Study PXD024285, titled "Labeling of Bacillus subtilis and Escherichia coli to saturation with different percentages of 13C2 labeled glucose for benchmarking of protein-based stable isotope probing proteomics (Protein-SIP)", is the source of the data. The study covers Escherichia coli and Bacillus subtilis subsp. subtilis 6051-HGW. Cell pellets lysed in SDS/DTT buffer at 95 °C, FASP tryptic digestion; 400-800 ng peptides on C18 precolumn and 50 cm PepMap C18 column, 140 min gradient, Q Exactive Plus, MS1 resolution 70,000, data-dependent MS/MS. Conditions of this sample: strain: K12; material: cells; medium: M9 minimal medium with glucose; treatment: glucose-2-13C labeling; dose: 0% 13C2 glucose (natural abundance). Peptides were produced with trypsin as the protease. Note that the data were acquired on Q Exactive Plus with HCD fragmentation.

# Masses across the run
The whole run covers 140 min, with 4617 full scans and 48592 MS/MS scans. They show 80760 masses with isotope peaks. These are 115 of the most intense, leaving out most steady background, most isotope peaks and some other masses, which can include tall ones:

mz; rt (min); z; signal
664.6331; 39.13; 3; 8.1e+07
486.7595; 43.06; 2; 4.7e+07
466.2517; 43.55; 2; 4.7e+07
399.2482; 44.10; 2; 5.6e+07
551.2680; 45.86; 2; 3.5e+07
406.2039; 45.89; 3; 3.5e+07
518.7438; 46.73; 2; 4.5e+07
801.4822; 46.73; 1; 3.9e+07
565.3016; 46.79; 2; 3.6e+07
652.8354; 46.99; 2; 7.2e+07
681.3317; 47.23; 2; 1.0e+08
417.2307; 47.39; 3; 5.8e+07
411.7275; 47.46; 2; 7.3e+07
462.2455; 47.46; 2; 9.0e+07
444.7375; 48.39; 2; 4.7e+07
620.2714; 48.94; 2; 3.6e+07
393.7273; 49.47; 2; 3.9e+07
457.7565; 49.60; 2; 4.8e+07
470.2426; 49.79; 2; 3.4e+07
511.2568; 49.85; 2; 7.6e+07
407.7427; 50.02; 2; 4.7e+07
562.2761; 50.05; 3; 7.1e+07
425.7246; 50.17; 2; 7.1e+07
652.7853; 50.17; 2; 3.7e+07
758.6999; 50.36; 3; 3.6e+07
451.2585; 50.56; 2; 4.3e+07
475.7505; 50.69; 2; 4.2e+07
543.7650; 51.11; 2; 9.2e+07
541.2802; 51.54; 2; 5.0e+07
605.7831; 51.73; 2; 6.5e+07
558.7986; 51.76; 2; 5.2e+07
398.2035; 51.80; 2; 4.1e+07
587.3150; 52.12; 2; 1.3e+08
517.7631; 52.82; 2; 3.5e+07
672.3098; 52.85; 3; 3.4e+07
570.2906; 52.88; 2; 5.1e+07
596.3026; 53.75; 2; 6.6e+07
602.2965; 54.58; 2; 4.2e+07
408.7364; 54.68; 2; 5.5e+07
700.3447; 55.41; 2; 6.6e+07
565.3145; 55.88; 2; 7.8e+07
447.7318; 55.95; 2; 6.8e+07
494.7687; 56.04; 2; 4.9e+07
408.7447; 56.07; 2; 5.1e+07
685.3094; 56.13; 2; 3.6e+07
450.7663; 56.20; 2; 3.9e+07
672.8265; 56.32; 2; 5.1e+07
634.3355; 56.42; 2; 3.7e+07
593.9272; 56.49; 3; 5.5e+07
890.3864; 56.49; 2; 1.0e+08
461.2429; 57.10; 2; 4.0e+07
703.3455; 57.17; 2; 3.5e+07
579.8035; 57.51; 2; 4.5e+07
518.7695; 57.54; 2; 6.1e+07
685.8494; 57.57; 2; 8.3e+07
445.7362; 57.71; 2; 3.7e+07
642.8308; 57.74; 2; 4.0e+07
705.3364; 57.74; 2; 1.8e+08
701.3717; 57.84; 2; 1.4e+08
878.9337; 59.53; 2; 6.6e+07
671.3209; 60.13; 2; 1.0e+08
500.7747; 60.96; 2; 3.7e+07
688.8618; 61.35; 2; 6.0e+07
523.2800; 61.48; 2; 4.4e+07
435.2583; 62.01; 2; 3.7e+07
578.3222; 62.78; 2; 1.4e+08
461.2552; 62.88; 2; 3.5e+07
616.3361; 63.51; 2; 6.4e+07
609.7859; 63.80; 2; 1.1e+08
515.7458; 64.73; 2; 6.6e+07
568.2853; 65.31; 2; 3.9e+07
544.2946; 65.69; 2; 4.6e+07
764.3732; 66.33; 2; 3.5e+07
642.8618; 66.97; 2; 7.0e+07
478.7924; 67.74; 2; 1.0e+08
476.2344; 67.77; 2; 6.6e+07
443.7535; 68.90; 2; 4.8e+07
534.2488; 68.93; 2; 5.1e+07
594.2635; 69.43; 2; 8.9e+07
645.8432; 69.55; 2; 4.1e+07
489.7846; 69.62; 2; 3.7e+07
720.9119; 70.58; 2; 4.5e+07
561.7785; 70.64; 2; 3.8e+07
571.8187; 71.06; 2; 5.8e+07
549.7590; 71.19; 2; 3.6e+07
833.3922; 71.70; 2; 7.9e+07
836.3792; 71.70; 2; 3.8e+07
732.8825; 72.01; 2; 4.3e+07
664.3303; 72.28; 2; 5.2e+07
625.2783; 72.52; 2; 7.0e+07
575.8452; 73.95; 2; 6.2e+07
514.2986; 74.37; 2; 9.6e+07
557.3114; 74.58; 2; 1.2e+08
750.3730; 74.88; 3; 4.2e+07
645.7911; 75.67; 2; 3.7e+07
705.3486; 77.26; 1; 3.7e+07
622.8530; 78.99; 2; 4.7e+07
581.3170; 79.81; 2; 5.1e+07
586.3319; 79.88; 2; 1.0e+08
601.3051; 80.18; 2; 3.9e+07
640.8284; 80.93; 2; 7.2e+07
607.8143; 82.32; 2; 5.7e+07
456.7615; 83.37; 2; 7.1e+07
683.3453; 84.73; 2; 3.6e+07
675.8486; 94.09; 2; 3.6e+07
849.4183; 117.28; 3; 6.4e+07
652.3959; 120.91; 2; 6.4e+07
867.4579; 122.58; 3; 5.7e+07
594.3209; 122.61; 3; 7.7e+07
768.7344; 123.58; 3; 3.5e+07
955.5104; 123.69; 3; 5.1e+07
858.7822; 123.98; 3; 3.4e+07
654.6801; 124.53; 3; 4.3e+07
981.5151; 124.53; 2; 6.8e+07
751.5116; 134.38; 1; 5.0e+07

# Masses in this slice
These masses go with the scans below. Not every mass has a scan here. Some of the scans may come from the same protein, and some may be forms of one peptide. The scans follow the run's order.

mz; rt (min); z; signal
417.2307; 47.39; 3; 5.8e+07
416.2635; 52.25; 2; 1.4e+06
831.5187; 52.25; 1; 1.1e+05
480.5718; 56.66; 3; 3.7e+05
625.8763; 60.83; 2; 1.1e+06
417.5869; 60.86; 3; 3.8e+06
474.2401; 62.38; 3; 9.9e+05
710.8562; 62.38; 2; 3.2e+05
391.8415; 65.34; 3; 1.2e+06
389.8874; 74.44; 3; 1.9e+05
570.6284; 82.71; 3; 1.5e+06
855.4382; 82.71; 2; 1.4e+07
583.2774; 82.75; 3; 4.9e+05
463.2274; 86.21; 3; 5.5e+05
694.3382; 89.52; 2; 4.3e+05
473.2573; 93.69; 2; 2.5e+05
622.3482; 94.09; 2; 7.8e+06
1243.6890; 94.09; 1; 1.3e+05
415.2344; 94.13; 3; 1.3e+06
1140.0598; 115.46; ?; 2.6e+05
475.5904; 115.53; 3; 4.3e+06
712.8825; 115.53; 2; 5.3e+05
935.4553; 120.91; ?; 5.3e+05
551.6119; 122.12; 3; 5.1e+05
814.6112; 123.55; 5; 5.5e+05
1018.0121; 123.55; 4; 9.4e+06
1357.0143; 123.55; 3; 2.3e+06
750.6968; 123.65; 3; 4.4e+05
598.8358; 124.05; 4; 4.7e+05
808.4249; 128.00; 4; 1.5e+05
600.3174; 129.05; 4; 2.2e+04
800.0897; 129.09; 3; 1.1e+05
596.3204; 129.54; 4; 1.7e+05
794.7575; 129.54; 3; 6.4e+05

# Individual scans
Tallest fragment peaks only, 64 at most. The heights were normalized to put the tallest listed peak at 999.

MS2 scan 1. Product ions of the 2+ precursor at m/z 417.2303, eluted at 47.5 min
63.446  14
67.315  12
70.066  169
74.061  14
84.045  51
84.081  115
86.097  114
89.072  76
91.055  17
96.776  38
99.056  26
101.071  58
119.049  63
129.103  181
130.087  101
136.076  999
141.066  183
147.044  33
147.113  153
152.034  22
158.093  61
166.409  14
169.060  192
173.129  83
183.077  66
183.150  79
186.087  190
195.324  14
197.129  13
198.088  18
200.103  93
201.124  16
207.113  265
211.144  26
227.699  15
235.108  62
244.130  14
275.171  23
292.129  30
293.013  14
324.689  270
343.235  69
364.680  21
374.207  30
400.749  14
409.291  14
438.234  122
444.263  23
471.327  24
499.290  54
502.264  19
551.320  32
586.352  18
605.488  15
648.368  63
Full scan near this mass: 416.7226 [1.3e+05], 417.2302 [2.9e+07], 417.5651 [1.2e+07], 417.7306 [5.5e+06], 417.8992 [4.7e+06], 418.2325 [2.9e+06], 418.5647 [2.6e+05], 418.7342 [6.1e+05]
Marked peaks: y1 +K at 147.11 | y2 +Q at 275.17 | y3 +Y at 438.23 | y4 +L at 551.32 | y5 +P at 648.37 | y5++ at 324.69 | b2 +AN at 186.09 | y1-H2O at 129.10 | y1-NH3 at 130.09 | b2-NH3 at 169.06 | a2 at 158.09 | int(PL-CO) at 183.15 | int(PL) at 211.14 | int(YQ) at 292.13 | int(PLY) at 374.21 | int(PLYQ) at 502.26 | imm(P) at 70.07 | imm(Q-NH3) at 84.05 | imm(K-NH3) at 84.08 | imm(L/I) at 86.10 | imm(Q) at 101.07 | imm(Y) at 136.08
Candidate sequences:
* ANPLYQK 99%
Protein: Aspartate carbamoyltransferase catalytic subunit (pyrB, P0A788)

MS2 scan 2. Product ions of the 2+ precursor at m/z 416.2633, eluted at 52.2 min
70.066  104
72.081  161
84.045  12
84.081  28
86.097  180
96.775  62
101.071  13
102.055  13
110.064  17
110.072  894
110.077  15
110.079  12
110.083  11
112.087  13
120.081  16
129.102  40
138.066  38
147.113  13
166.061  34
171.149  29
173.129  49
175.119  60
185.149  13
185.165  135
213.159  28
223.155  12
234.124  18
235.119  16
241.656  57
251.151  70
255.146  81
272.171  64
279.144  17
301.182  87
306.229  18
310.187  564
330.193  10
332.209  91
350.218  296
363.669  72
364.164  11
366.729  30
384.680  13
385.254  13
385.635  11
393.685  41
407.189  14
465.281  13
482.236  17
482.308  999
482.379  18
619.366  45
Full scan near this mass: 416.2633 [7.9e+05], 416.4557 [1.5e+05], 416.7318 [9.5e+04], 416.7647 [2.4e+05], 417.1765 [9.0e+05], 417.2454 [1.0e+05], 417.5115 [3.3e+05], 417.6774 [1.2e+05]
Marked peaks: y1 +R at 175.12 | y2 +P at 272.17 | y3 +L at 385.25 | y4 +P at 482.31 | y4++ at 241.66 | y5 +H at 619.37 | y5++ at 310.19 | y6++ +L at 366.73 | b2 +VL at 213.16 | b3 +H at 350.22 | y2-NH3 at 255.15 | y4-NH3 at 465.28 | b3-H2O at 332.21 | a2 at 185.17 | int(LH-CO) at 223.16 | int(HP) at 235.12 | int(LH) at 251.15 | imm(P) at 70.07 | imm(V) at 72.08 | imm(L/I) at 86.10 | imm(H) at 110.07 | imm(R-NH3) at 112.09
Candidate sequences:
* VLHPLPR 99%
Protein: Aspartate carbamoyltransferase catalytic subunit (pyrB, P0A788)

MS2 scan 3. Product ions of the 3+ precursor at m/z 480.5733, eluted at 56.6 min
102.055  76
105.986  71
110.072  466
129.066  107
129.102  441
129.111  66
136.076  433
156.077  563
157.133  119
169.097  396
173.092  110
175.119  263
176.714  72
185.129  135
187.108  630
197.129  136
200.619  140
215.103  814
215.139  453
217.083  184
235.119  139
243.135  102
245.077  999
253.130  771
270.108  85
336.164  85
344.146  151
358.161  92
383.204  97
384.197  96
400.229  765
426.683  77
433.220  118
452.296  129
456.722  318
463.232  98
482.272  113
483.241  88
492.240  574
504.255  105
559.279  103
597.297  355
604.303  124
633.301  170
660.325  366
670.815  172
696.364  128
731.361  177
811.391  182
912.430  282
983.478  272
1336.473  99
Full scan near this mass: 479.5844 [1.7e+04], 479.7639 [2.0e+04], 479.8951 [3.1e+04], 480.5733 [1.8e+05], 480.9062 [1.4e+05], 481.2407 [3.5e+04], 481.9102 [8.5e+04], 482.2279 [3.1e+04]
Marked peaks: y1 +H at 156.08 | y2 +P at 253.13 | y4 +KT at 482.27 | y5 +D at 597.30 | y6 +V at 696.36 | y7 +D at 811.39 | y8 +T at 912.43 | y8++ at 456.72 | y9 +A at 983.48 | y9++ at 492.24 | y12++ +DEI at 670.82 | b2 +VD at 215.10 | b3 +E at 344.15 | y2-H2O at 235.12 | y3-H2O at 336.16 | y9-H2O++ at 483.24 | y11-H2O++ at 604.30 | a2 at 187.11 | int(IA-CO) at 157.13 | int(AT) at 173.09 | int(IA) at 185.13 | int(EI-CO) at 215.14 | int(TD) at 217.08 | int(EI) at 243.14 | int(DE) at 245.08 | int(DEI) at 358.16 | imm(E) at 102.06 | imm(H) at 110.07
Candidate sequences:
* VDEIATDVDKTPH 99%
Protein: Aspartate carbamoyltransferase catalytic subunit (pyrB, P0A788)

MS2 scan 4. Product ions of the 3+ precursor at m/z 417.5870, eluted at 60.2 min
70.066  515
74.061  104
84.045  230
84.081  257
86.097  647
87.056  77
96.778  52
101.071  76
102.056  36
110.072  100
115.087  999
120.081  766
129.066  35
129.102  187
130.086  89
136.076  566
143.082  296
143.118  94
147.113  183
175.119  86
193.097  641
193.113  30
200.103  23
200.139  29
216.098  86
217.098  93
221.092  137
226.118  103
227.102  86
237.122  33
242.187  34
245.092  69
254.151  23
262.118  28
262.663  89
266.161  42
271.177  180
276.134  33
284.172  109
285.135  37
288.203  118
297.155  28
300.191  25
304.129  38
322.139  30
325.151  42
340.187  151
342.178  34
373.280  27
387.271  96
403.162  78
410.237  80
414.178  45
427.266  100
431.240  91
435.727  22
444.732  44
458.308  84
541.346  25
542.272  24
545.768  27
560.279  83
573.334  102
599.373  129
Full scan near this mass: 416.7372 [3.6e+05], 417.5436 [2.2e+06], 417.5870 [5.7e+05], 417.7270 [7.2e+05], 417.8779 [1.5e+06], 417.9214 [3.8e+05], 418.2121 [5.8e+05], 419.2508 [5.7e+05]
Marked peaks: y1 +K at 147.11 | y1++ at 74.06 | y3 +LL at 373.28 | y5 +PE at 599.37 | y5++ at 300.19 | b2 +LK at 242.19 | b4 +AN at 427.27 | b5++ +P at 262.66 | y1-H2O at 129.10 | y1-NH3 at 130.09 | b4-NH3 at 410.24 | b5-NH3++ at 254.15 | int(PEL) at 340.19 | imm(P) at 70.07 | imm(E-H2O) at 84.05 | imm(K-NH3) at 84.08 | imm(L/I) at 86.10 | imm(N) at 87.06 | imm(Q) at 101.07 | imm(E) at 102.06
Candidate sequences:
* LKANPQPELLK 99%
Protein: Aspartate carbamoyltransferase catalytic subunit (pyrB, P0A788)

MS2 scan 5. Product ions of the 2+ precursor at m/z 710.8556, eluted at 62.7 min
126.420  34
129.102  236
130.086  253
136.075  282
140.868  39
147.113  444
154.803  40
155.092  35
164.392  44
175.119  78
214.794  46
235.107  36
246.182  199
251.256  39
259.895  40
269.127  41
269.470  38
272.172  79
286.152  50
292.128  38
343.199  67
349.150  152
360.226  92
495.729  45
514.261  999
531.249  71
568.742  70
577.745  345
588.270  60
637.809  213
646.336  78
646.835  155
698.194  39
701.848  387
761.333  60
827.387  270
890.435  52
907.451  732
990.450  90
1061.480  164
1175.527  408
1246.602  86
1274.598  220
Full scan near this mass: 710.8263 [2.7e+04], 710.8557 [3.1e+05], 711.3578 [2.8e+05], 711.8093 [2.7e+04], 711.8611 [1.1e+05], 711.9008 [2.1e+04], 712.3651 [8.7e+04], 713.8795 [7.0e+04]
Marked peaks: y1 +K at 147.11 | y2 +V at 246.18 | y3 +N at 360.23 | y8 at 907.45 | y11++ +RLD at 646.34 | b2 +ER at 286.15 | b4 +LD at 514.26 | b7 +PSE at 827.39 | b8 +Y at 990.45 | b8++ at 495.73 | b9 +A at 1061.48 | b9++ at 531.25 | b10 +N at 1175.53 | b10++ at 588.27 | b11 +V at 1274.60 | b11++ at 637.81 | y1-H2O at 129.10 | y1-NH3 at 130.09 | y3-NH3 at 343.20 | y8-NH3 at 890.44 | b2-NH3 at 269.13 | a11 at 1246.60 | prec-H2O++ at 701.85 | int(YA) at 235.11 | int(YAN) at 349.15 | imm(Y) at 136.08
Candidate sequences:
* ERLDPSEYANVK 99%
Protein: Aspartate carbamoyltransferase catalytic subunit (pyrB, P0A788)

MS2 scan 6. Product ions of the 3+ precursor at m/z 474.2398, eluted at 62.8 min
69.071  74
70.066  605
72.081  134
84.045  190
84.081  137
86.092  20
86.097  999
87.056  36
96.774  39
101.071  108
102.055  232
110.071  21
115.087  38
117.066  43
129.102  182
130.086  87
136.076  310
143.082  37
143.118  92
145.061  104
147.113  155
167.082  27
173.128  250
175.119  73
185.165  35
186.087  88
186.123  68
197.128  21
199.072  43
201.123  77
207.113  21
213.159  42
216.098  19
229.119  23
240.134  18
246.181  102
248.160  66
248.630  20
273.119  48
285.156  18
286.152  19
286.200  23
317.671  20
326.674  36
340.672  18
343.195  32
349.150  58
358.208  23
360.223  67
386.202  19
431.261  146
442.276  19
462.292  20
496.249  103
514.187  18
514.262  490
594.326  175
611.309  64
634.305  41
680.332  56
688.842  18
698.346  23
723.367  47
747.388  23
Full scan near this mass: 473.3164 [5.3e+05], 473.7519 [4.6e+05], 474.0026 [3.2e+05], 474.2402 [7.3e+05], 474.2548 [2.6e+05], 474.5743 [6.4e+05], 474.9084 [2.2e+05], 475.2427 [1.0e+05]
The same neutral mass as scan 5, in a different charge state and at about the same time. The peaks in common include that scan's b2, b4, y1, y2 and y3.
Marked peaks: y1 +K at 147.11 | y2 +V at 246.18 | y3 +N at 360.22 | y4 +A at 431.26 | y5 +Y at 594.33 | y6 +E at 723.37 | b2 +ER at 286.15 | b4 +LD at 514.26 | b5 +P at 611.31 | b6 +S at 698.35 | y1-H2O at 129.10 | y1-NH3 at 130.09 | y3-NH3 at 343.20 | b4-H2O at 496.25 | b4-H2O++ at 248.63 | b6-H2O at 680.33 | b6-H2O++ at 340.67 | a1 at 102.06 | int(AN) at 186.09 | int(LD-CO) at 201.12 | int(LD) at 229.12 | int(ANV) at 285.16 | int(YAN) at 349.15 | imm(P) at 70.07 | imm(V) at 72.08 | imm(E-H2O) at 84.05 | imm(K-NH3) at 84.08 | imm(L/I) at 86.10 | imm(N) at 87.06 | imm(Y) at 136.08
Candidate sequences:
* ERLDPSEYANVK 99%
Protein: Aspartate carbamoyltransferase catalytic subunit (pyrB, P0A788)

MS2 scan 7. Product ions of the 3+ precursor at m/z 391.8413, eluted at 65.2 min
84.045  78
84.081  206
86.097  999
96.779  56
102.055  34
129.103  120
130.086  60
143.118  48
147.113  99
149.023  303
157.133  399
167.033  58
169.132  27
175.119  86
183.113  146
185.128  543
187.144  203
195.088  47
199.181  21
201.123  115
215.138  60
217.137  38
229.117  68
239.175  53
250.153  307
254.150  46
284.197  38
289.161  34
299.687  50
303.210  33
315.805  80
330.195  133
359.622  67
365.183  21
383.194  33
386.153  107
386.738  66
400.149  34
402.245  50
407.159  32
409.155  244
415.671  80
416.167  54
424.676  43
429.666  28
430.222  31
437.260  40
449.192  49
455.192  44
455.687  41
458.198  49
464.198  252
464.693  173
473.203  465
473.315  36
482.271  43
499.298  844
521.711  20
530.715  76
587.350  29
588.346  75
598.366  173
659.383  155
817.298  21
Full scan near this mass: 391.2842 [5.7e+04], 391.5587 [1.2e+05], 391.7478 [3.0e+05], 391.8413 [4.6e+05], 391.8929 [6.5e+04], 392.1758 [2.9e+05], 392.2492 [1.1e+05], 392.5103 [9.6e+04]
Marked peaks: y1 +K at 147.11 | y7++ at 424.68 | y8++ +P at 473.20 | y8+++ at 315.81 | y9++ +D at 530.72 | b2 +LD at 229.12 | y1-H2O at 129.10 | y1-NH3 at 130.09 | y7-H2O++ at 415.67 | y7-NH3++ at 416.17 | y8-H2O++ at 464.20 | y8-NH3++ at 464.69 | y9-H2O++ at 521.71 | a2 at 201.12 | imm(K-NH3) at 84.08 | imm(L/I) at 86.10
Candidate sequences:
* LDPSEYANVK + a calcium ion in place of two protons (+37.947 Da) (site open) 40%
* other 60%
Protein: Aspartate carbamoyltransferase catalytic subunit (pyrB, P0A788), if the peptide is right

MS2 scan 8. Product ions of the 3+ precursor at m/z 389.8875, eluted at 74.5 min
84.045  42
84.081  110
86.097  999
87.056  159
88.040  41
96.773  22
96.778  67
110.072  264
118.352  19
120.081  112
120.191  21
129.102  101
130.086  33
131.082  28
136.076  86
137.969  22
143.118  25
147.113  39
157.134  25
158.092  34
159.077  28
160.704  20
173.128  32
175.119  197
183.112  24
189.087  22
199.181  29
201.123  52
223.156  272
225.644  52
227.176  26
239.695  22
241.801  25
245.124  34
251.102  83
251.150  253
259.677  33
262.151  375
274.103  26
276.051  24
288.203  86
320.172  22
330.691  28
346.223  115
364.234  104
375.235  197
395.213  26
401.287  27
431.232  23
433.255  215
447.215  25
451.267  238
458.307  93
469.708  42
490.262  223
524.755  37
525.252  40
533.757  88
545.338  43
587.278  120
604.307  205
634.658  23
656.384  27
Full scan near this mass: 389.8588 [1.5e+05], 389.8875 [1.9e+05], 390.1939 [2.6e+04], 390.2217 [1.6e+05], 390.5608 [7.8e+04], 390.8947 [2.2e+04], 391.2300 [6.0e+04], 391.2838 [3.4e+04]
Marked peaks: y1 +R at 175.12 | y2 +S at 262.15 | y3 +L at 375.24 | y4 +D at 490.26 | y5 +N at 604.31 | b2 +HI at 251.15 | b3 +I at 364.23 | b4 +S at 451.27 | y1-NH3 at 158.09 | y2-NH3 at 245.12 | y5-NH3 at 587.28 | b3-H2O at 346.22 | b4-H2O at 433.26 | b6-H2O++ at 330.69 | a2 at 223.16 | int(IS-CO) at 173.13 | int(IS-H2O) at 183.11 | int(II-CO) at 199.18 | int(IS) at 201.12 | int(II) at 227.18 | imm(L/I) at 86.10 | imm(N) at 87.06 | imm(D) at 88.04 | imm(H) at 110.07
Candidate sequences:
* HIISINDLSR 99%
Protein: Aspartate carbamoyltransferase catalytic subunit (pyrB, P0A788)

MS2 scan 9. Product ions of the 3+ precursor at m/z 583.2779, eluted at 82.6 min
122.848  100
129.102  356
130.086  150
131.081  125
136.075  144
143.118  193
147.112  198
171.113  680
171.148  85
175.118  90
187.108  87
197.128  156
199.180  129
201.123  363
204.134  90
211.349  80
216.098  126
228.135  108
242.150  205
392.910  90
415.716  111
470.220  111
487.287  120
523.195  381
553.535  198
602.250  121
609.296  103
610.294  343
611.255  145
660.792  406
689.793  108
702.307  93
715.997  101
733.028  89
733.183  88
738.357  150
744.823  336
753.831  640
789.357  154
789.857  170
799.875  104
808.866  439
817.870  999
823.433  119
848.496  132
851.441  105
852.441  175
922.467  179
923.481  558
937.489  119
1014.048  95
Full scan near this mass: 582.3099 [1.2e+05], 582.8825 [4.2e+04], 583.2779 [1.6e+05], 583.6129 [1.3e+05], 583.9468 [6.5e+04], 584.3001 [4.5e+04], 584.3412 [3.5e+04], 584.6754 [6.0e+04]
Marked peaks: y1 +K at 147.11 | y2 +G at 204.13 | y12++ at 611.26 | y13++ +V at 660.79 | y15++ +SV at 753.83 | y16++ +A at 789.36 | y17++ +G at 817.87 | b2 +LG at 171.11 | b3 +A at 242.15 | y1-H2O at 129.10 | y1-NH3 at 130.09 | y2-NH3 at 187.11 | y5-H2O at 487.29 | y12-H2O++ at 602.25 | y17-H2O++ at 808.87 | a2 at 143.12 | int(SL) at 201.12 | int(NT) at 216.10 | y16++ M+1 at 789.86
Candidate sequences:
* LGASVVGFSDSANTSLGK and a calcium ion in place of two protons (+37.947 Da), position not fixed by the fragments 40%
* other 60%
Protein: Aspartate carbamoyltransferase catalytic subunit (pyrB, P0A788), if the peptide is right

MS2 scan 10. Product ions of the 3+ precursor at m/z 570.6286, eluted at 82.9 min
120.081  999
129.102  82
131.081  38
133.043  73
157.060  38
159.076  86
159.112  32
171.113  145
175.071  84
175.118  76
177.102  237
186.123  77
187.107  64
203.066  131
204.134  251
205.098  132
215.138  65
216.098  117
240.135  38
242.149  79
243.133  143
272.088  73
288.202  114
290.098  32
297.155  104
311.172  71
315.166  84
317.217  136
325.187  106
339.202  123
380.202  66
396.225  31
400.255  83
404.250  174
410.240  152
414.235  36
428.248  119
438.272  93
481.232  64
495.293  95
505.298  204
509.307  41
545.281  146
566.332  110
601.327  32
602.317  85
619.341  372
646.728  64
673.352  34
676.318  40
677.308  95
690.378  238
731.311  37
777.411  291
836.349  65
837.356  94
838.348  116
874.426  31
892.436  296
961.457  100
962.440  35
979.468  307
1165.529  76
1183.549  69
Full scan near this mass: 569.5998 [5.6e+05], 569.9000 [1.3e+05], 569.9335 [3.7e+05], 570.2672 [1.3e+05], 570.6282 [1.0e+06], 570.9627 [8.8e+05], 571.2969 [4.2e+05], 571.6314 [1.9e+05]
Marked peaks: y2 +GK at 204.13 | y3 +L at 317.22 | y3++ at 159.11 | y4 +S at 404.25 | y5 +T at 505.30 | y6 +N at 619.34 | y7 +A at 690.38 | y8 +S at 777.41 | y9 +D at 892.44 | y10 +S at 979.47 | y12 +GF at 1183.55 | b2 +LG at 171.11 | b3 +A at 242.15 | b5 +SV at 428.25 | y1-H2O at 129.10 | y2-H2O at 186.12 | y2-NH3 at 187.11 | y6-H2O at 601.33 | y6-NH3 at 602.32 | y7-NH3 at 673.35 | y8-H2O++ at 380.20 | y9-H2O at 874.43 | y10-H2O at 961.46 | y10-NH3 at 962.44 | y10-H2O++ at 481.23 | b4-H2O at 311.17 | b5-H2O at 410.24 | b6-H2O at 509.31 | b7-H2O at 566.33 | a5 at 400.26 | int(AS-CO) at 131.08 | int(AS) at 159.08 | int(SD-CO) at 175.07 | int(GF-CO) at 177.10 | int(SD) at 203.07 | int(GF) at 205.10 | int(NT) at 216.10 | int(SDS-H2O) at 272.09 | int(SDS) at 290.10 | int(GASV) at 315.17 | imm(F) at 120.08
Candidate sequences:
* LGASVVGFSDSANTSLGK 99%
Protein: Aspartate carbamoyltransferase catalytic subunit (pyrB, P0A788)

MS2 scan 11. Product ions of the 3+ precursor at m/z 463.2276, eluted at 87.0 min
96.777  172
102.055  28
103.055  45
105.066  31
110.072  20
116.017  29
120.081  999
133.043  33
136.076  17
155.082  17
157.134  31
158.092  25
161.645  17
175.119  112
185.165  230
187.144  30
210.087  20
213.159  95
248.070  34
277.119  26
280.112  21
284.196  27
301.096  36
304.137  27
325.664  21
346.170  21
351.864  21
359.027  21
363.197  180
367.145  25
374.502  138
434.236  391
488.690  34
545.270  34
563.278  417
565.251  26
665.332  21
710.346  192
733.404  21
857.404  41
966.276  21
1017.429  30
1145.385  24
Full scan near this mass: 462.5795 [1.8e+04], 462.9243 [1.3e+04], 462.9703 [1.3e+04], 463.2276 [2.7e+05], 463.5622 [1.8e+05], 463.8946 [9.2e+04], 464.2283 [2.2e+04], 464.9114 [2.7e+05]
Marked peaks: y1 +R at 175.12 | y3 +ST at 363.20 | y4 +A at 434.24 | y5 +E at 563.28 | y6 +F at 710.35 | y7 +F at 857.40 | b2 +VI at 213.16 | b3 +A at 284.20 | y1-NH3 at 158.09 | y3-NH3 at 346.17 | y5-H2O at 545.27 | a2 at 185.17 | int(SC[Carbamidomethyl]) at 248.07 | int(FE) at 277.12 | imm(E) at 102.06 | imm(F) at 120.08 | imm(C(cam)) at 133.04
Candidate sequences:
* VIASC[Carbamidomethyl]FFEASTR 99%
Protein: Aspartate carbamoyltransferase catalytic subunit (pyrB, P0A788)

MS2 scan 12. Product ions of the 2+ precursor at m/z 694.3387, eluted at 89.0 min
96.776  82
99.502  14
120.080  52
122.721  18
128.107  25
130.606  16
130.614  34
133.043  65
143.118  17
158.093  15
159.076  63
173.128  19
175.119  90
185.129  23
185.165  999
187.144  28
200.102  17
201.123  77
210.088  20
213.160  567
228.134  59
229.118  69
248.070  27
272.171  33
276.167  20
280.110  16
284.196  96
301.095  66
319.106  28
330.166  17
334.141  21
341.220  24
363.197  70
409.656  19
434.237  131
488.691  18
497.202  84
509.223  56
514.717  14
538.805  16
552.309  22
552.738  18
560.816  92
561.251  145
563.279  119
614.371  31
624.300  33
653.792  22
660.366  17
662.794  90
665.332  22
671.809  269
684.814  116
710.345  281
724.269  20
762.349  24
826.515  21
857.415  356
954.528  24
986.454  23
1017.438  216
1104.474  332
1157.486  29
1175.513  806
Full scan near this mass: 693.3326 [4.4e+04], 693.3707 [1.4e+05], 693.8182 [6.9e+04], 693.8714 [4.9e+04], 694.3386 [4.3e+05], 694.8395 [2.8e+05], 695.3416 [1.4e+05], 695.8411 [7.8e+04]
Same neutral mass as scan 11, in a different charge state, but 2 min later. Recurring here: scan 11's b2, b3, y1, y3, y4, y5, y6 and y7.
Marked peaks: y1 +R at 175.12 | y2 +T at 276.17 | y3 +S at 363.20 | y4 +A at 434.24 | y5 +E at 563.28 | y6 +F at 710.35 | y7 +F at 857.42 | y8 +C[Carbamidomethyl] at 1017.44 | y8++ at 509.22 | y9 +S at 1104.47 | y9++ at 552.74 | y10 +A at 1175.51 | b2 +VI at 213.16 | b3 +A at 284.20 | y1-NH3 at 158.09 | a2 at 185.17 | int(AS) at 159.08 | int(IA) at 185.13 | int(SC[Carbamidomethyl]) at 248.07 | int(ASC[Carbamidomethyl]-H2O) at 301.10 | int(ASC[Carbamidomethyl]) at 319.11 | imm(F) at 120.08 | imm(C(cam)) at 133.04
Candidate sequences:
* VIASC[Carbamidomethyl]FFEASTR 99%
Protein: Aspartate carbamoyltransferase catalytic subunit (pyrB, P0A788)

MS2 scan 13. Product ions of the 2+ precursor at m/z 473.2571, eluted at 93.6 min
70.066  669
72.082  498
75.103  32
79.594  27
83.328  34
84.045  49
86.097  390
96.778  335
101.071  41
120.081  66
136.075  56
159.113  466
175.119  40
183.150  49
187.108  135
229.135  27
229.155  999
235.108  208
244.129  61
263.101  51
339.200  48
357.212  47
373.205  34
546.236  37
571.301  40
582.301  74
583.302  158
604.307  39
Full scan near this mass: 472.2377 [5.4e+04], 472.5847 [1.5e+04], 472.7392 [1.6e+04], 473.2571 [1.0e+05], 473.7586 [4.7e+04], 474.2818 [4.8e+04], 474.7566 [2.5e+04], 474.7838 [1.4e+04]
Marked peaks: y2 +PI at 229.16 | b2 +SV at 187.11 | b3 +G at 244.13 | b4 +L at 357.21 | b4-H2O at 339.20 | b6-H2O at 571.30 | a2 at 159.11 | imm(P) at 70.07 | imm(V) at 72.08 | imm(Q-NH3) at 84.05 | imm(L/I) at 86.10 | imm(Q) at 101.07
Candidate sequences:
* SVGLMTQPI 99%
Protein: Tol-Pal system protein TolR (tolR, P0ABV8)

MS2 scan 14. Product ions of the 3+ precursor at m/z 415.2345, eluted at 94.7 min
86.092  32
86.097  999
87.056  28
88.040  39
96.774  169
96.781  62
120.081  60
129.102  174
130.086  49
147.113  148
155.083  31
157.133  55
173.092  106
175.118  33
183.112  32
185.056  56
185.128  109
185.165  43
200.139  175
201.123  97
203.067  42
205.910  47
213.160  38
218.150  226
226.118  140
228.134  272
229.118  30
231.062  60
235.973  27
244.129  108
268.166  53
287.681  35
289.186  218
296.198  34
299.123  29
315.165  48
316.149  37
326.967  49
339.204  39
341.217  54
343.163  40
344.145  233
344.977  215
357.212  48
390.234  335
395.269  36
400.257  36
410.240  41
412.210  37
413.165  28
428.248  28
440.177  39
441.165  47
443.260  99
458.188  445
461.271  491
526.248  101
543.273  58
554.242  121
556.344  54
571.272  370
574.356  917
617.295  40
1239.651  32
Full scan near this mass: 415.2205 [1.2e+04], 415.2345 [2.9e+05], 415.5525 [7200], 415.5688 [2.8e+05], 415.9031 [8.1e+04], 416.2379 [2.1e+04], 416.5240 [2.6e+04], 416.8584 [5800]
Marked peaks: y1 +K at 147.11 | y2 +A at 218.15 | y3 +A at 289.19 | y4 +T at 390.23 | y5 +A at 461.27 | y6 +L at 574.36 | y6++ at 287.68 | b2 +DD at 231.06 | b3 +L at 344.15 | b4 +N at 458.19 | b5 +L at 571.27 | y1-H2O at 129.10 | y1-NH3 at 130.09 | y2-H2O at 200.14 | y2-NH3 at 201.12 | y5-H2O at 443.26 | y6-H2O at 556.34 | b4-H2O at 440.18 | b4-NH3 at 441.17 | b5-NH3 at 554.24 | a1 at 88.04 | a2 at 203.07 | a3 at 316.15 | a5 at 543.27 | int(LA-CO) at 157.13 | int(AT) at 173.09 | int(LA) at 185.13 | int(LV-CO) at 185.17 | int(LV) at 213.16 | int(ATA-H2O) at 226.12 | int(LN) at 228.13 | int(DL) at 229.12 | int(ATA) at 244.13 | int(ATAA) at 315.17 | int(LNL) at 341.22 | int(DLN) at 343.16 | int(LATA) at 357.21 | imm(L/I) at 86.10 | imm(N) at 87.06
Candidate sequences:
* DDLNLVLATAAK 99%
Protein: Aspartate carbamoyltransferase catalytic subunit (pyrB, P0A788)

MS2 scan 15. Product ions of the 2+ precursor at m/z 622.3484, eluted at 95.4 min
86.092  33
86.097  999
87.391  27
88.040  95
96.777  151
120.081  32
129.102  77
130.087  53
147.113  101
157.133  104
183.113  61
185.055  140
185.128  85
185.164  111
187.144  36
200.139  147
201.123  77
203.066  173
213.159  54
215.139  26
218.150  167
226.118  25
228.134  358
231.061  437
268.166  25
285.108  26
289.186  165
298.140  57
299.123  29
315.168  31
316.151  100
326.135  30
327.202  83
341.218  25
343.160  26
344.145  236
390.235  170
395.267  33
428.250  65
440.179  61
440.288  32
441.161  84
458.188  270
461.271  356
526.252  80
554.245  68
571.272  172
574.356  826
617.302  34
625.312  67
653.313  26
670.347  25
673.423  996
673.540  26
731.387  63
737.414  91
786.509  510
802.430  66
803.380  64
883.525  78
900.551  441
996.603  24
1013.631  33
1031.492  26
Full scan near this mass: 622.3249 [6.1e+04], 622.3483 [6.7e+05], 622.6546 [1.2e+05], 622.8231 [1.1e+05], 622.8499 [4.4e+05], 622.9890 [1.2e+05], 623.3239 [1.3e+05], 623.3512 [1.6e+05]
Same neutral mass as scan 14, at another charge. Recurring here: scan 14's b4, b5, y1, y2, y3, y4, y5 and y6.
Marked peaks: y1 +K at 147.11 | y2 +A at 218.15 | y3 +A at 289.19 | y4 +T at 390.24 | y5 +A at 461.27 | y6 +L at 574.36 | y7 +V at 673.42 | y8 +L at 786.51 | y9 +N at 900.55 | y10 +L at 1013.63 | b2 +DD at 231.06 | b3 +L at 344.15 | b4 +N at 458.19 | b5 +L at 571.27 | y1-H2O at 129.10 | y1-NH3 at 130.09 | y2-H2O at 200.14 | y2-NH3 at 201.12 | y9-NH3 at 883.53 | y10-NH3 at 996.60 | b3-H2O at 326.14 | b4-H2O at 440.18 | b4-NH3 at 441.16 | b5-NH3 at 554.25 | b6-NH3 at 653.31 | a1 at 88.04 | a2 at 203.07 | a3 at 316.15 | int(LA-CO) at 157.13 | int(LA) at 185.13 | int(LV-CO) at 185.16 | int(LV) at 213.16 | int(LN) at 228.13 | int(ATAA) at 315.17 | int(NLV) at 327.20 | int(LNL) at 341.22 | int(DLN) at 343.16 | int(LNLV) at 440.29 | imm(L/I) at 86.10
Candidate sequences:
* DDLNLVLATAAK 99%
Protein: Aspartate carbamoyltransferase catalytic subunit (pyrB, P0A788)

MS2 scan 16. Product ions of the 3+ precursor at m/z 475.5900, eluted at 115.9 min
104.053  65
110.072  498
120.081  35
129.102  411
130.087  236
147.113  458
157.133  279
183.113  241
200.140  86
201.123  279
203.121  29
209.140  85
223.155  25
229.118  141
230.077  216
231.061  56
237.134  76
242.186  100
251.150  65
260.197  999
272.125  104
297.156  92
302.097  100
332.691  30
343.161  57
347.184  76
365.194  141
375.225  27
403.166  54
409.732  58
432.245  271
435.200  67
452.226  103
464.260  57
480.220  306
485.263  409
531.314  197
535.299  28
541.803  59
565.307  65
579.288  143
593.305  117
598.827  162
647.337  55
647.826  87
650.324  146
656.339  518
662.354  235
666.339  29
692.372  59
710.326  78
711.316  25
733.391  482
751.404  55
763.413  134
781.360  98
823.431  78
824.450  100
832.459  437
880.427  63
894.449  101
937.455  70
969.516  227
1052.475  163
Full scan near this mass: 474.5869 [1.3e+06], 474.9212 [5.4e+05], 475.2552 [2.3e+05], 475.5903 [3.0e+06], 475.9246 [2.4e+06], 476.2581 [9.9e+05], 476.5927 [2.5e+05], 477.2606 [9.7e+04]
Marked peaks: y1 +K at 147.11 | y2 +L at 260.20 | y3 +D at 375.23 | y4 +G at 432.25 | y5 +V at 531.31 | y6 +M at 662.35 | y7 +A at 733.39 | y8 +V at 832.46 | y9 +H at 969.52 | y9++ at 485.26 | y10++ +L at 541.80 | y11++ +N at 598.83 | y12++ +D at 656.34 | b2 +LD at 229.12 | b3 +N at 343.16 | b5 +LH at 593.31 | b5++ at 297.16 | b6 +V at 692.37 | b7 +A at 763.41 | b8 +M at 894.45 | y1-H2O at 129.10 | y1-NH3 at 130.09 | y2-H2O at 242.19 | y12-H2O++ at 647.34 | y12-NH3++ at 647.83 | a2 at 201.12 | a5 at 565.31 | int(HV-CO) at 209.14 | int(LH-CO) at 223.16 | int(DN) at 230.08 | int(HV) at 237.13 | int(LH) at 251.15 | int(VGD) at 272.13 | int(NLH) at 365.19 | int(MVGD) at 403.17 | int(NLHV) at 464.26 | int(DNLH) at 480.22 | imm(M) at 104.05 | imm(H) at 110.07
Candidate sequences:
* LDNLHVAMVGDLK 99%
Protein: Aspartate carbamoyltransferase catalytic subunit (pyrB, P0A788)

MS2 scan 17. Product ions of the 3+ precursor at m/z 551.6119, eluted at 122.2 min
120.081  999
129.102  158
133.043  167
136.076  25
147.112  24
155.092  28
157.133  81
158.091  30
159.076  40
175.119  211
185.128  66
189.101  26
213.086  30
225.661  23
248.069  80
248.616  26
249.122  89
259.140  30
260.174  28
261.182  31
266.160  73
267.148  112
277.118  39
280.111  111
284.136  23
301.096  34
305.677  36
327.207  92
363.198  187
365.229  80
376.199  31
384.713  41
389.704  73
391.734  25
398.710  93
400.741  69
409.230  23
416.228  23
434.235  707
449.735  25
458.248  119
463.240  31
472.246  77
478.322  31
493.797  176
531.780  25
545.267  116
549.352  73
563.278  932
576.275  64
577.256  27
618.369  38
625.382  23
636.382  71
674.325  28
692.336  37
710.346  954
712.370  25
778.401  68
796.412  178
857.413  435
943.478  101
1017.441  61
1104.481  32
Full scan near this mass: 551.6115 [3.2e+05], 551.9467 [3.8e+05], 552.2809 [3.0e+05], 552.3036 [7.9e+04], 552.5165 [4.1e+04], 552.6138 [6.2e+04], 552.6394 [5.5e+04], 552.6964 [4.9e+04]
Against scan 12, this peptide measures about 265.15 Da heavier. The peaks in common include that scan's y1, y3, y4, y5, y6, y7, y8 and y9. Shifted by that mass: that scan's b3 to 549.35 (b5 here).
Marked peaks: y1 +R at 175.12 | y3 +ST at 363.20 | y4 +A at 434.24 | y5 +E at 563.28 | y6 +F at 710.35 | y7 +F at 857.41 | y8 +C[Carbamidomethyl] at 1017.44 | y9 +S at 1104.48 | b2 +HK at 266.16 | b3 +V at 365.23 | b5 +IA at 549.35 | b6 +S at 636.38 | b7 +C[Carbamidomethyl] at 796.41 | b7++ at 398.71 | b8 +F at 943.48 | b8++ at 472.25 | y1-NH3 at 158.09 | y2-NH3 at 259.14 | y4-H2O at 416.23 | y5-H2O at 545.27 | y6-H2O at 692.34 | b6-H2O at 618.37 | b7-H2O at 778.40 | b7-H2O++ at 389.70 | b8-H2O++ at 463.24 | int(IA-CO) at 157.13 | int(AS) at 159.08 | int(IA) at 185.13 | int(SC[Carbamidomethyl]) at 248.07 | int(FE-CO) at 249.12 | int(FE) at 277.12 | imm(F) at 120.08 | imm(C(cam)) at 133.04
Candidate sequences:
* HKVIASC[Carbamidomethyl]FFEASTR 99%
Protein: Aspartate carbamoyltransferase catalytic subunit (pyrB, P0A788)

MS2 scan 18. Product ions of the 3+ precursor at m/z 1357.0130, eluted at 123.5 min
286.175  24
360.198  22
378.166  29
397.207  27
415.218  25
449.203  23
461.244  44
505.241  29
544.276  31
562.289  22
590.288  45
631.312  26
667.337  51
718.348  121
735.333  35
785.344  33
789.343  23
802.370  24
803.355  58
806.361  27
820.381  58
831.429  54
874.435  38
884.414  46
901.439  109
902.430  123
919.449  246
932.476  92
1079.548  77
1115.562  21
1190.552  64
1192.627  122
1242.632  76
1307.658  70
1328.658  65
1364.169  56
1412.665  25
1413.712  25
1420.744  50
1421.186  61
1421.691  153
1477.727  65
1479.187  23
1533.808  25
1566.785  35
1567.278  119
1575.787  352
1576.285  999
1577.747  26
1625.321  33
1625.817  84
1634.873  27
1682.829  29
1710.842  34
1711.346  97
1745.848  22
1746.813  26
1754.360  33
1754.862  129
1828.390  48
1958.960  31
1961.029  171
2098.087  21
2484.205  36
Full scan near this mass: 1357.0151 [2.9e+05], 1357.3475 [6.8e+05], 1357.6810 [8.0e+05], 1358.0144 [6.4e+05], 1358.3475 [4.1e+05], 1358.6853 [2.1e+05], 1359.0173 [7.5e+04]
Marked peaks: y3 +QGR at 360.20 | y4 +T at 461.24 | y5 +E at 590.29 | y6 +Q at 718.35 | y7 +I at 831.43 | y8 +T at 932.48 | y9 +F at 1079.55 | y10 +L at 1192.63 | y11 +D at 1307.66 | y12 +L at 1420.74 | y13 +L at 1533.81 | y14 +T at 1634.87 | y17 +PTQ at 1961.03 | y18 +H at 2098.09 | y22 at 2484.21 | y22++ at 1242.63 | y24++ +GD at 1328.66 | y25++ +A at 1364.17 | y26++ +N at 1421.19 | y27++ +L at 1477.73 | y29++ +PV at 1575.79 | y30++ +V at 1625.32 | y32++ +GN at 1710.84 | y33++ +S at 1754.36 | b3 +LAT at 286.18 | b4 +E at 415.22 | b5 +F at 562.29 | b8 +SGN at 820.38 | b9 +V at 919.45 | b11 +PV at 1115.56 | b14 +LNA at 1413.71 | y26-NH3++ at 1412.67 | y29-H2O++ at 1566.79 | y29-NH3++ at 1567.28 | y33-NH3++ at 1745.85 | b4-H2O at 397.21 | b5-H2O at 544.28 | b6-H2O at 631.31 | b8-H2O at 802.37 | b8-NH3 at 803.36 | b9-H2O at 901.44 | b9-NH3 at 902.43 | int(TEF) at 378.17 | int(ATEF) at 449.20 | y26++ M+1 at 1421.69 | y29++ M+1 at 1576.29 | y30++ M+1 at 1625.82 | y32++ M+1 at 1711.35 | y33++ M+1 at 1754.86
Candidate sequences:
* LATEFSGNVPVLNAGDGSNQHPTQTLLDLFTIQETQGR 99%
Protein: Aspartate carbamoyltransferase catalytic subunit (pyrB, P0A788)

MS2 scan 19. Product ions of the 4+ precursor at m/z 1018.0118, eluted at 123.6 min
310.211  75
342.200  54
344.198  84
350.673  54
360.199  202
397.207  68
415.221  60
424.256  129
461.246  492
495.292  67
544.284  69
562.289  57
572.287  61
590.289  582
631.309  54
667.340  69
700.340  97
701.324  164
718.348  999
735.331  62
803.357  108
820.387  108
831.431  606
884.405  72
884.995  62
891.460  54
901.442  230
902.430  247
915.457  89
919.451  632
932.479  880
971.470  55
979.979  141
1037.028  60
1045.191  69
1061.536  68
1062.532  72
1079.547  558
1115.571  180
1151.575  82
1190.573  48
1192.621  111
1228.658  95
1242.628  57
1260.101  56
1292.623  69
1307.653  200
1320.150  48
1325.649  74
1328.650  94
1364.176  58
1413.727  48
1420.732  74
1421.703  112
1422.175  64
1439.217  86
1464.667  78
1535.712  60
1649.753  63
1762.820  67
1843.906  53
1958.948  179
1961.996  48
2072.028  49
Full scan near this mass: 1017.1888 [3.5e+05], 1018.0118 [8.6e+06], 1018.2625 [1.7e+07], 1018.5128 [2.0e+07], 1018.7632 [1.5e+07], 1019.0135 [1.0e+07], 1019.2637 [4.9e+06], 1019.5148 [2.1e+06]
The same neutral mass as scan 18, in a different charge state and at about the same time. Recurring here: that scan's y8, y9, y10, y11, y12, y22++, y24++ and y25++.
Marked peaks: y3 +QGR at 360.20 | y4 +T at 461.25 | y5 +E at 590.29 | y6 +Q at 718.35 | y7 +I at 831.43 | y8 +T at 932.48 | y9 +F at 1079.55 | y10 +L at 1192.62 | y11 +D at 1307.65 | y12 +L at 1420.73 | y22++ at 1242.63 | y24++ +GD at 1328.65 | y25++ +A at 1364.18 | b4 at 415.22 | b5 +F at 562.29 | b8 +SGN at 820.39 | b9 +V at 919.45 | b11 +PV at 1115.57 | b12 +L at 1228.66 | b14 +NA at 1413.73 | b28++ at 1439.22 | y6-H2O at 700.34 | y6-NH3 at 701.32 | y6-H2O++ at 350.67 | y8-NH3 at 915.46 | y9-H2O at 1061.54 | y9-NH3 at 1062.53 | y24-NH3++ at 1320.15 | b4-H2O at 397.21 | b6-H2O at 631.31 | b8-NH3 at 803.36 | b9-H2O at 901.44 | b9-NH3 at 902.43 | b25-NH3++ at 1260.10 | a9 at 891.46 | int(PVL) at 310.21 | int(LLD) at 342.20 | int(PVLN) at 424.26 | int(PVLNA) at 495.29
Candidate sequences:
* LATEFSGNVPVLNAGDGSNQHPTQTLLDLFTIQETQGR 99%
Protein: Aspartate carbamoyltransferase catalytic subunit (pyrB, P0A788)

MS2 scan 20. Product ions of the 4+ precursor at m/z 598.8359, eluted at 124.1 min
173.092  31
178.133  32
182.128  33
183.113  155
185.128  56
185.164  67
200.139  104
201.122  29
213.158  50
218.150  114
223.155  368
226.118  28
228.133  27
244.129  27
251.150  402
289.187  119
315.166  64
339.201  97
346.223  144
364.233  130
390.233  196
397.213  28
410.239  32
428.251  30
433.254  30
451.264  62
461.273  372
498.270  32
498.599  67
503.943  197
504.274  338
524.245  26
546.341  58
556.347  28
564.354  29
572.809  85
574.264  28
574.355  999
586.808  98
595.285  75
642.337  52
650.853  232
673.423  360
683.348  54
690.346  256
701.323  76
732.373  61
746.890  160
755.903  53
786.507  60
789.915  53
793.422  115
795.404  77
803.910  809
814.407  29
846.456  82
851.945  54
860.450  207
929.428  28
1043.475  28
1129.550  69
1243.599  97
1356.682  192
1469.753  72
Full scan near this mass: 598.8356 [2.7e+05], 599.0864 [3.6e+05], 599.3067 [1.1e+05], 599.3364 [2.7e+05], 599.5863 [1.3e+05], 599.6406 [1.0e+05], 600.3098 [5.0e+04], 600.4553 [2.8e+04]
Against scan 15, this peptide measures about 1148.63 Da heavier. The peaks in common include that scan's y2, y3, y4, y5, y6, y7 and y8.
Marked peaks: y2 +AK at 218.15 | y3 +A at 289.19 | y4 +T at 390.23 | y5 +A at 461.27 | y6 +L at 574.36 | y7 +V at 673.42 | y8 +L at 786.51 | b2 +HI at 251.15 | b3 +I at 364.23 | b4 +S at 451.26 | b5 +I at 564.35 | b7 +ND at 793.42 | b7++ at 397.21 | b12++ at 690.35 | b13++ +L at 746.89 | b14++ +N at 803.91 | b15++ +L at 860.45 | y2-H2O at 200.14 | y2-NH3 at 201.12 | y6-H2O at 556.35 | b3-H2O at 346.22 | b4-H2O at 433.25 | b5-H2O at 546.34 | b14-NH3++ at 795.40 | b15-NH3++ at 851.95 | a2 at 223.16 | int(AT) at 173.09 | int(LA) at 185.13 | int(LV-CO) at 185.16 | int(LV) at 213.16 | int(ATA-H2O) at 226.12 | int(IN) at 228.13 | int(ATA) at 244.13 | int(SIN) at 315.17 | int(ISIN) at 428.25
Candidate sequences:
* HIISINDLSRDDLNLVLATAAK 99%
Protein: Aspartate carbamoyltransferase catalytic subunit (pyrB, P0A788)

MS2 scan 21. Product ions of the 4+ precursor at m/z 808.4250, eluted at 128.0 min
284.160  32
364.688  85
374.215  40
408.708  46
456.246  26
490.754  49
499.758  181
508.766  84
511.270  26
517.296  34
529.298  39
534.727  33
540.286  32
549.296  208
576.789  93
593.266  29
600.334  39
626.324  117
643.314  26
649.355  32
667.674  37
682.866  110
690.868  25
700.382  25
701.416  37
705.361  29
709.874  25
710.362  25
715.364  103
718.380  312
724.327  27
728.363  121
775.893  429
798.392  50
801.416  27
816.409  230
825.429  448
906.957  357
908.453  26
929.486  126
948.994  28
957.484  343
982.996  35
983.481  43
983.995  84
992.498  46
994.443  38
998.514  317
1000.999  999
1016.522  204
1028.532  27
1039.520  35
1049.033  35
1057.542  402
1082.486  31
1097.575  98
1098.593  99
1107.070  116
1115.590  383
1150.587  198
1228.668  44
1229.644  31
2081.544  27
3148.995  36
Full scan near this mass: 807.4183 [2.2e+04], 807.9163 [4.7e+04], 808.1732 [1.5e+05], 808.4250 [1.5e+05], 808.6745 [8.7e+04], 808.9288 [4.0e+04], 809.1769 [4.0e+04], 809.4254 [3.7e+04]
Marked peaks: y4 at 374.22 | y7 +PQE at 728.36 | y7++ at 364.69 | y9++ +RH at 511.27 | y10++ +M at 576.79 | y11++ +V at 626.32 | y12++ +I at 682.87 | y13++ +A at 718.38 | y14++ +D at 775.89 | y15++ +V at 825.43 | y16++ +Y at 906.96 | y17++ +T at 957.48 | y18++ +S at 1001.00 | y18+++ at 667.67 | y19++ +I at 1057.54 | y19+++ at 705.36 | y20++ +V at 1107.07 | y21++ +S at 1150.59 | b5 at 529.30 | b6 +A at 600.33 | b7 +D at 715.36 | b8 +T at 816.41 | b8++ at 408.71 | b9 +I at 929.49 | b10 +S at 1016.52 | b10++ at 508.77 | b11 +V at 1115.59 | b12 +I at 1228.67 | y7-H2O at 710.36 | y13-NH3++ at 709.87 | y18-NH3++ at 992.50 | y19-NH3++ at 1049.03 | b8-H2O at 798.39 | b9-H2O++ at 456.25 | b10-H2O at 998.51 | b10-H2O++ at 499.76 | b11-H2O at 1097.58 | b11-H2O++ at 549.30 | b13-H2O++ at 649.36
Candidate sequences:
* KGETLADTISVISTYVDAIVMRHPQEGAAR isolated at M+2 99%
Protein: Aspartate carbamoyltransferase catalytic subunit (pyrB, P0A788)

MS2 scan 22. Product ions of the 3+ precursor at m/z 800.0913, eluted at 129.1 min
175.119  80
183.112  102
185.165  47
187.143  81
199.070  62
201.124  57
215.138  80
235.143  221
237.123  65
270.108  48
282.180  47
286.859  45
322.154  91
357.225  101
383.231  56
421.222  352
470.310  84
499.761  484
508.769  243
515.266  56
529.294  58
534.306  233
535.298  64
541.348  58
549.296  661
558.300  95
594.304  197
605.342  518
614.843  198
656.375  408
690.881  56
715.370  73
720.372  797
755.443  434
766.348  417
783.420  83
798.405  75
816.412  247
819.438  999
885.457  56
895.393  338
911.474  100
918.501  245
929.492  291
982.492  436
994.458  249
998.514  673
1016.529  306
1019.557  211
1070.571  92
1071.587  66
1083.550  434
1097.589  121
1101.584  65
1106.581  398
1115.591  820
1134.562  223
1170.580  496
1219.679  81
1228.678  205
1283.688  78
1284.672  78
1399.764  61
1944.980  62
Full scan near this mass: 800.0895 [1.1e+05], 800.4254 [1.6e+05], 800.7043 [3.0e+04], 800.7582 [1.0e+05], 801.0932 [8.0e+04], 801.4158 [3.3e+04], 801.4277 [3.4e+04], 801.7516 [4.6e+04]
Marked peaks: y1 +R at 175.12 | y2 +M[Oxidation] at 322.15 | y3 +V at 421.22 | y4 +I at 534.31 | y5 +A at 605.34 | y6 +D at 720.37 | y7 +V at 819.44 | y8 +Y at 982.49 | y9 +T at 1083.55 | y10 +S at 1170.58 | b5 at 529.29 | b7 +AD at 715.37 | b8 +T at 816.41 | b9 +I at 929.49 | b10 +S at 1016.53 | b10++ at 508.77 | b11 +V at 1115.59 | b11++ at 558.30 | b12 +I at 1228.68 | b12++ at 614.84 | y3-CH4SO at 357.23 | y4-CH4SO at 470.31 | y5-CH4SO at 541.35 | y6-CH4SO at 656.38 | y7-CH4SO at 755.44 | y8-CH4SO at 918.50 | y9-CH4SO at 1019.56 | y10-CH4SO at 1106.58 | y14-NH3++ at 783.42 | b8-H2O at 798.41 | b9-H2O at 911.47 | b10-H2O at 998.51 | b10-H2O++ at 499.76 | b11-H2O at 1097.59 | b11-H2O++ at 549.30 | int(IS-H2O) at 183.11 | int(TL-CO) at 187.14 | int(IS) at 201.12 | int(TL) at 215.14
Candidate sequences:
* KGETLADTISVISTYVDAIVM[Oxidation]R 99%
Protein: Aspartate carbamoyltransferase catalytic subunit (pyrB, P0A788)

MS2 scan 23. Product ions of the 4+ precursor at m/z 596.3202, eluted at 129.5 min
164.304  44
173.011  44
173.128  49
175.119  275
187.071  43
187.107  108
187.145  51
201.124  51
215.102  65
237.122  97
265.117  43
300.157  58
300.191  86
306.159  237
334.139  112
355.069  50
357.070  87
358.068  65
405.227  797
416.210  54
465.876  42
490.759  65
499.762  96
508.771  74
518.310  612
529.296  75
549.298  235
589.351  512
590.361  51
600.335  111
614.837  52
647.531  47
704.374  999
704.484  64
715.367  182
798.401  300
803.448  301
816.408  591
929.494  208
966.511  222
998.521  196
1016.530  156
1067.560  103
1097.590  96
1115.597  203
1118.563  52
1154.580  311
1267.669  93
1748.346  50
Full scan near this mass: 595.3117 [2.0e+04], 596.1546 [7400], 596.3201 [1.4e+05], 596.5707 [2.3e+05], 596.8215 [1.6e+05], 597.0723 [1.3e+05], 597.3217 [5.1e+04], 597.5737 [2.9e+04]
Compared with scan 22, this peptide measures about 16.00 Da lighter. Recurring here: that scan's b7, b8, b9, b10, b10++, b11, b12++ and y1. Shifted by that mass: scan 22's y2 to 306.16, y3 to 405.23, y4 to 518.31, y5 to 589.35, y6 to 704.37.
Marked peaks: y1 +R at 175.12 | y2 +M at 306.16 | y3 +V at 405.23 | y4 +I at 518.31 | y5 +A at 589.35 | y6 +D at 704.37 | y7 +V at 803.45 | y8 +Y at 966.51 | y9 +T at 1067.56 | y10 +S at 1154.58 | y11 +I at 1267.67 | b4 at 416.21 | b5 +L at 529.30 | b6 +A at 600.34 | b7 +D at 715.37 | b8 +T at 816.41 | b9 +I at 929.49 | b10 +S at 1016.53 | b10++ at 508.77 | b11 +V at 1115.60 | b12++ +I at 614.84 | y21-H2O++ at 1118.56 | b8-H2O at 798.40 | b10-H2O at 998.52 | b10-H2O++ at 499.76 | b11-H2O at 1097.59 | b11-H2O++ at 549.30 | int(IS-CO) at 173.13 | int(GE) at 187.07 | int(SV) at 187.11 | int(IS) at 201.12 | int(VD) at 215.10 | int(TY-CO) at 237.12 | int(TY) at 265.12 | int(LAD) at 300.16 | int(ISV) at 300.19
Candidate sequences:
* KGETLADTISVISTYVDAIVMR 99%
Protein: Aspartate carbamoyltransferase catalytic subunit (pyrB, P0A788)

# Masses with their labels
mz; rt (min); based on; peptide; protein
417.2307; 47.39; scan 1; ANPLYQK; pyrB
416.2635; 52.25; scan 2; VLHPLPR; pyrB
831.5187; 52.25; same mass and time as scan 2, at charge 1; VLHPLPR; pyrB
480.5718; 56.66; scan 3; VDEIATDVDKTPH; pyrB
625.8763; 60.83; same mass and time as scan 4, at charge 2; LKANPQPELLK; pyrB
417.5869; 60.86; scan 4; LKANPQPELLK; pyrB
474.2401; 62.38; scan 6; ERLDPSEYANVK; pyrB
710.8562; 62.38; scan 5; ERLDPSEYANVK; pyrB
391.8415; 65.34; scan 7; LDPSEYANVK + a calcium ion in place of two protons (+37.947 Da) (site open) (only a guess); pyrB, if the peptide is right
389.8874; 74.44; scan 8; HIISINDLSR; pyrB
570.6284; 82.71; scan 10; LGASVVGFSDSANTSLGK; pyrB
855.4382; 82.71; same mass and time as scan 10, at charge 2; LGASVVGFSDSANTSLGK; pyrB
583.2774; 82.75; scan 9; LGASVVGFSDSANTSLGK with a calcium ion in place of two protons (+37.947 Da) (unlocalised) (only a guess); pyrB, if the peptide is right
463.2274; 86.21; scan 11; VIASC[Carbamidomethyl]FFEASTR; pyrB
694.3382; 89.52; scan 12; VIASC[Carbamidomethyl]FFEASTR; pyrB
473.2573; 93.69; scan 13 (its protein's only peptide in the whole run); SVGLMTQPI; tolR (rests on one peptide)
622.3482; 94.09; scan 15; DDLNLVLATAAK; pyrB
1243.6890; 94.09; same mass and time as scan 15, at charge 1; DDLNLVLATAAK; pyrB
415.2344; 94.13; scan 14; DDLNLVLATAAK; pyrB
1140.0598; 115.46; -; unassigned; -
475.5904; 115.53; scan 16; LDNLHVAMVGDLK; pyrB
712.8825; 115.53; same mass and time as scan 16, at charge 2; LDNLHVAMVGDLK; pyrB
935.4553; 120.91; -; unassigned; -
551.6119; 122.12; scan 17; HKVIASC[Carbamidomethyl]FFEASTR; pyrB
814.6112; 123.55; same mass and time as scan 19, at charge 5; LATEFSGNVPVLNAGDGSNQHPTQTLLDLFTIQETQGR; pyrB
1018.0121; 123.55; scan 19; LATEFSGNVPVLNAGDGSNQHPTQTLLDLFTIQETQGR; pyrB
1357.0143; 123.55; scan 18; LATEFSGNVPVLNAGDGSNQHPTQTLLDLFTIQETQGR; pyrB
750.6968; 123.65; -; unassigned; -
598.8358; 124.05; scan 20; HIISINDLSRDDLNLVLATAAK; pyrB
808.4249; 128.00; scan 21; KGETLADTISVISTYVDAIVMRHPQEGAAR isolated at M+2; pyrB
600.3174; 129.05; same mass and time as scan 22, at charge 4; KGETLADTISVISTYVDAIVM[Oxidation]R; pyrB
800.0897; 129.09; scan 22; KGETLADTISVISTYVDAIVM[Oxidation]R; pyrB
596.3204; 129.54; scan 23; KGETLADTISVISTYVDAIVMR; pyrB
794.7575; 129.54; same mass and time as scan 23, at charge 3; KGETLADTISVISTYVDAIVMR; pyrB

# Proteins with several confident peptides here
- Scans 1, 2, 3, 4, 5, 6, 8, 10, 11, 12, 14, 15, 16, 17, 18, 19, 20, 21, 22 and 23: 15 peptides of Aspartate carbamoyltransferase catalytic subunit (pyrB, P0A788). These scans cover residues 2-55, 67-165, 234-245 and 264-283 of its 311 residues. Scans 7 and 9 may belong here too.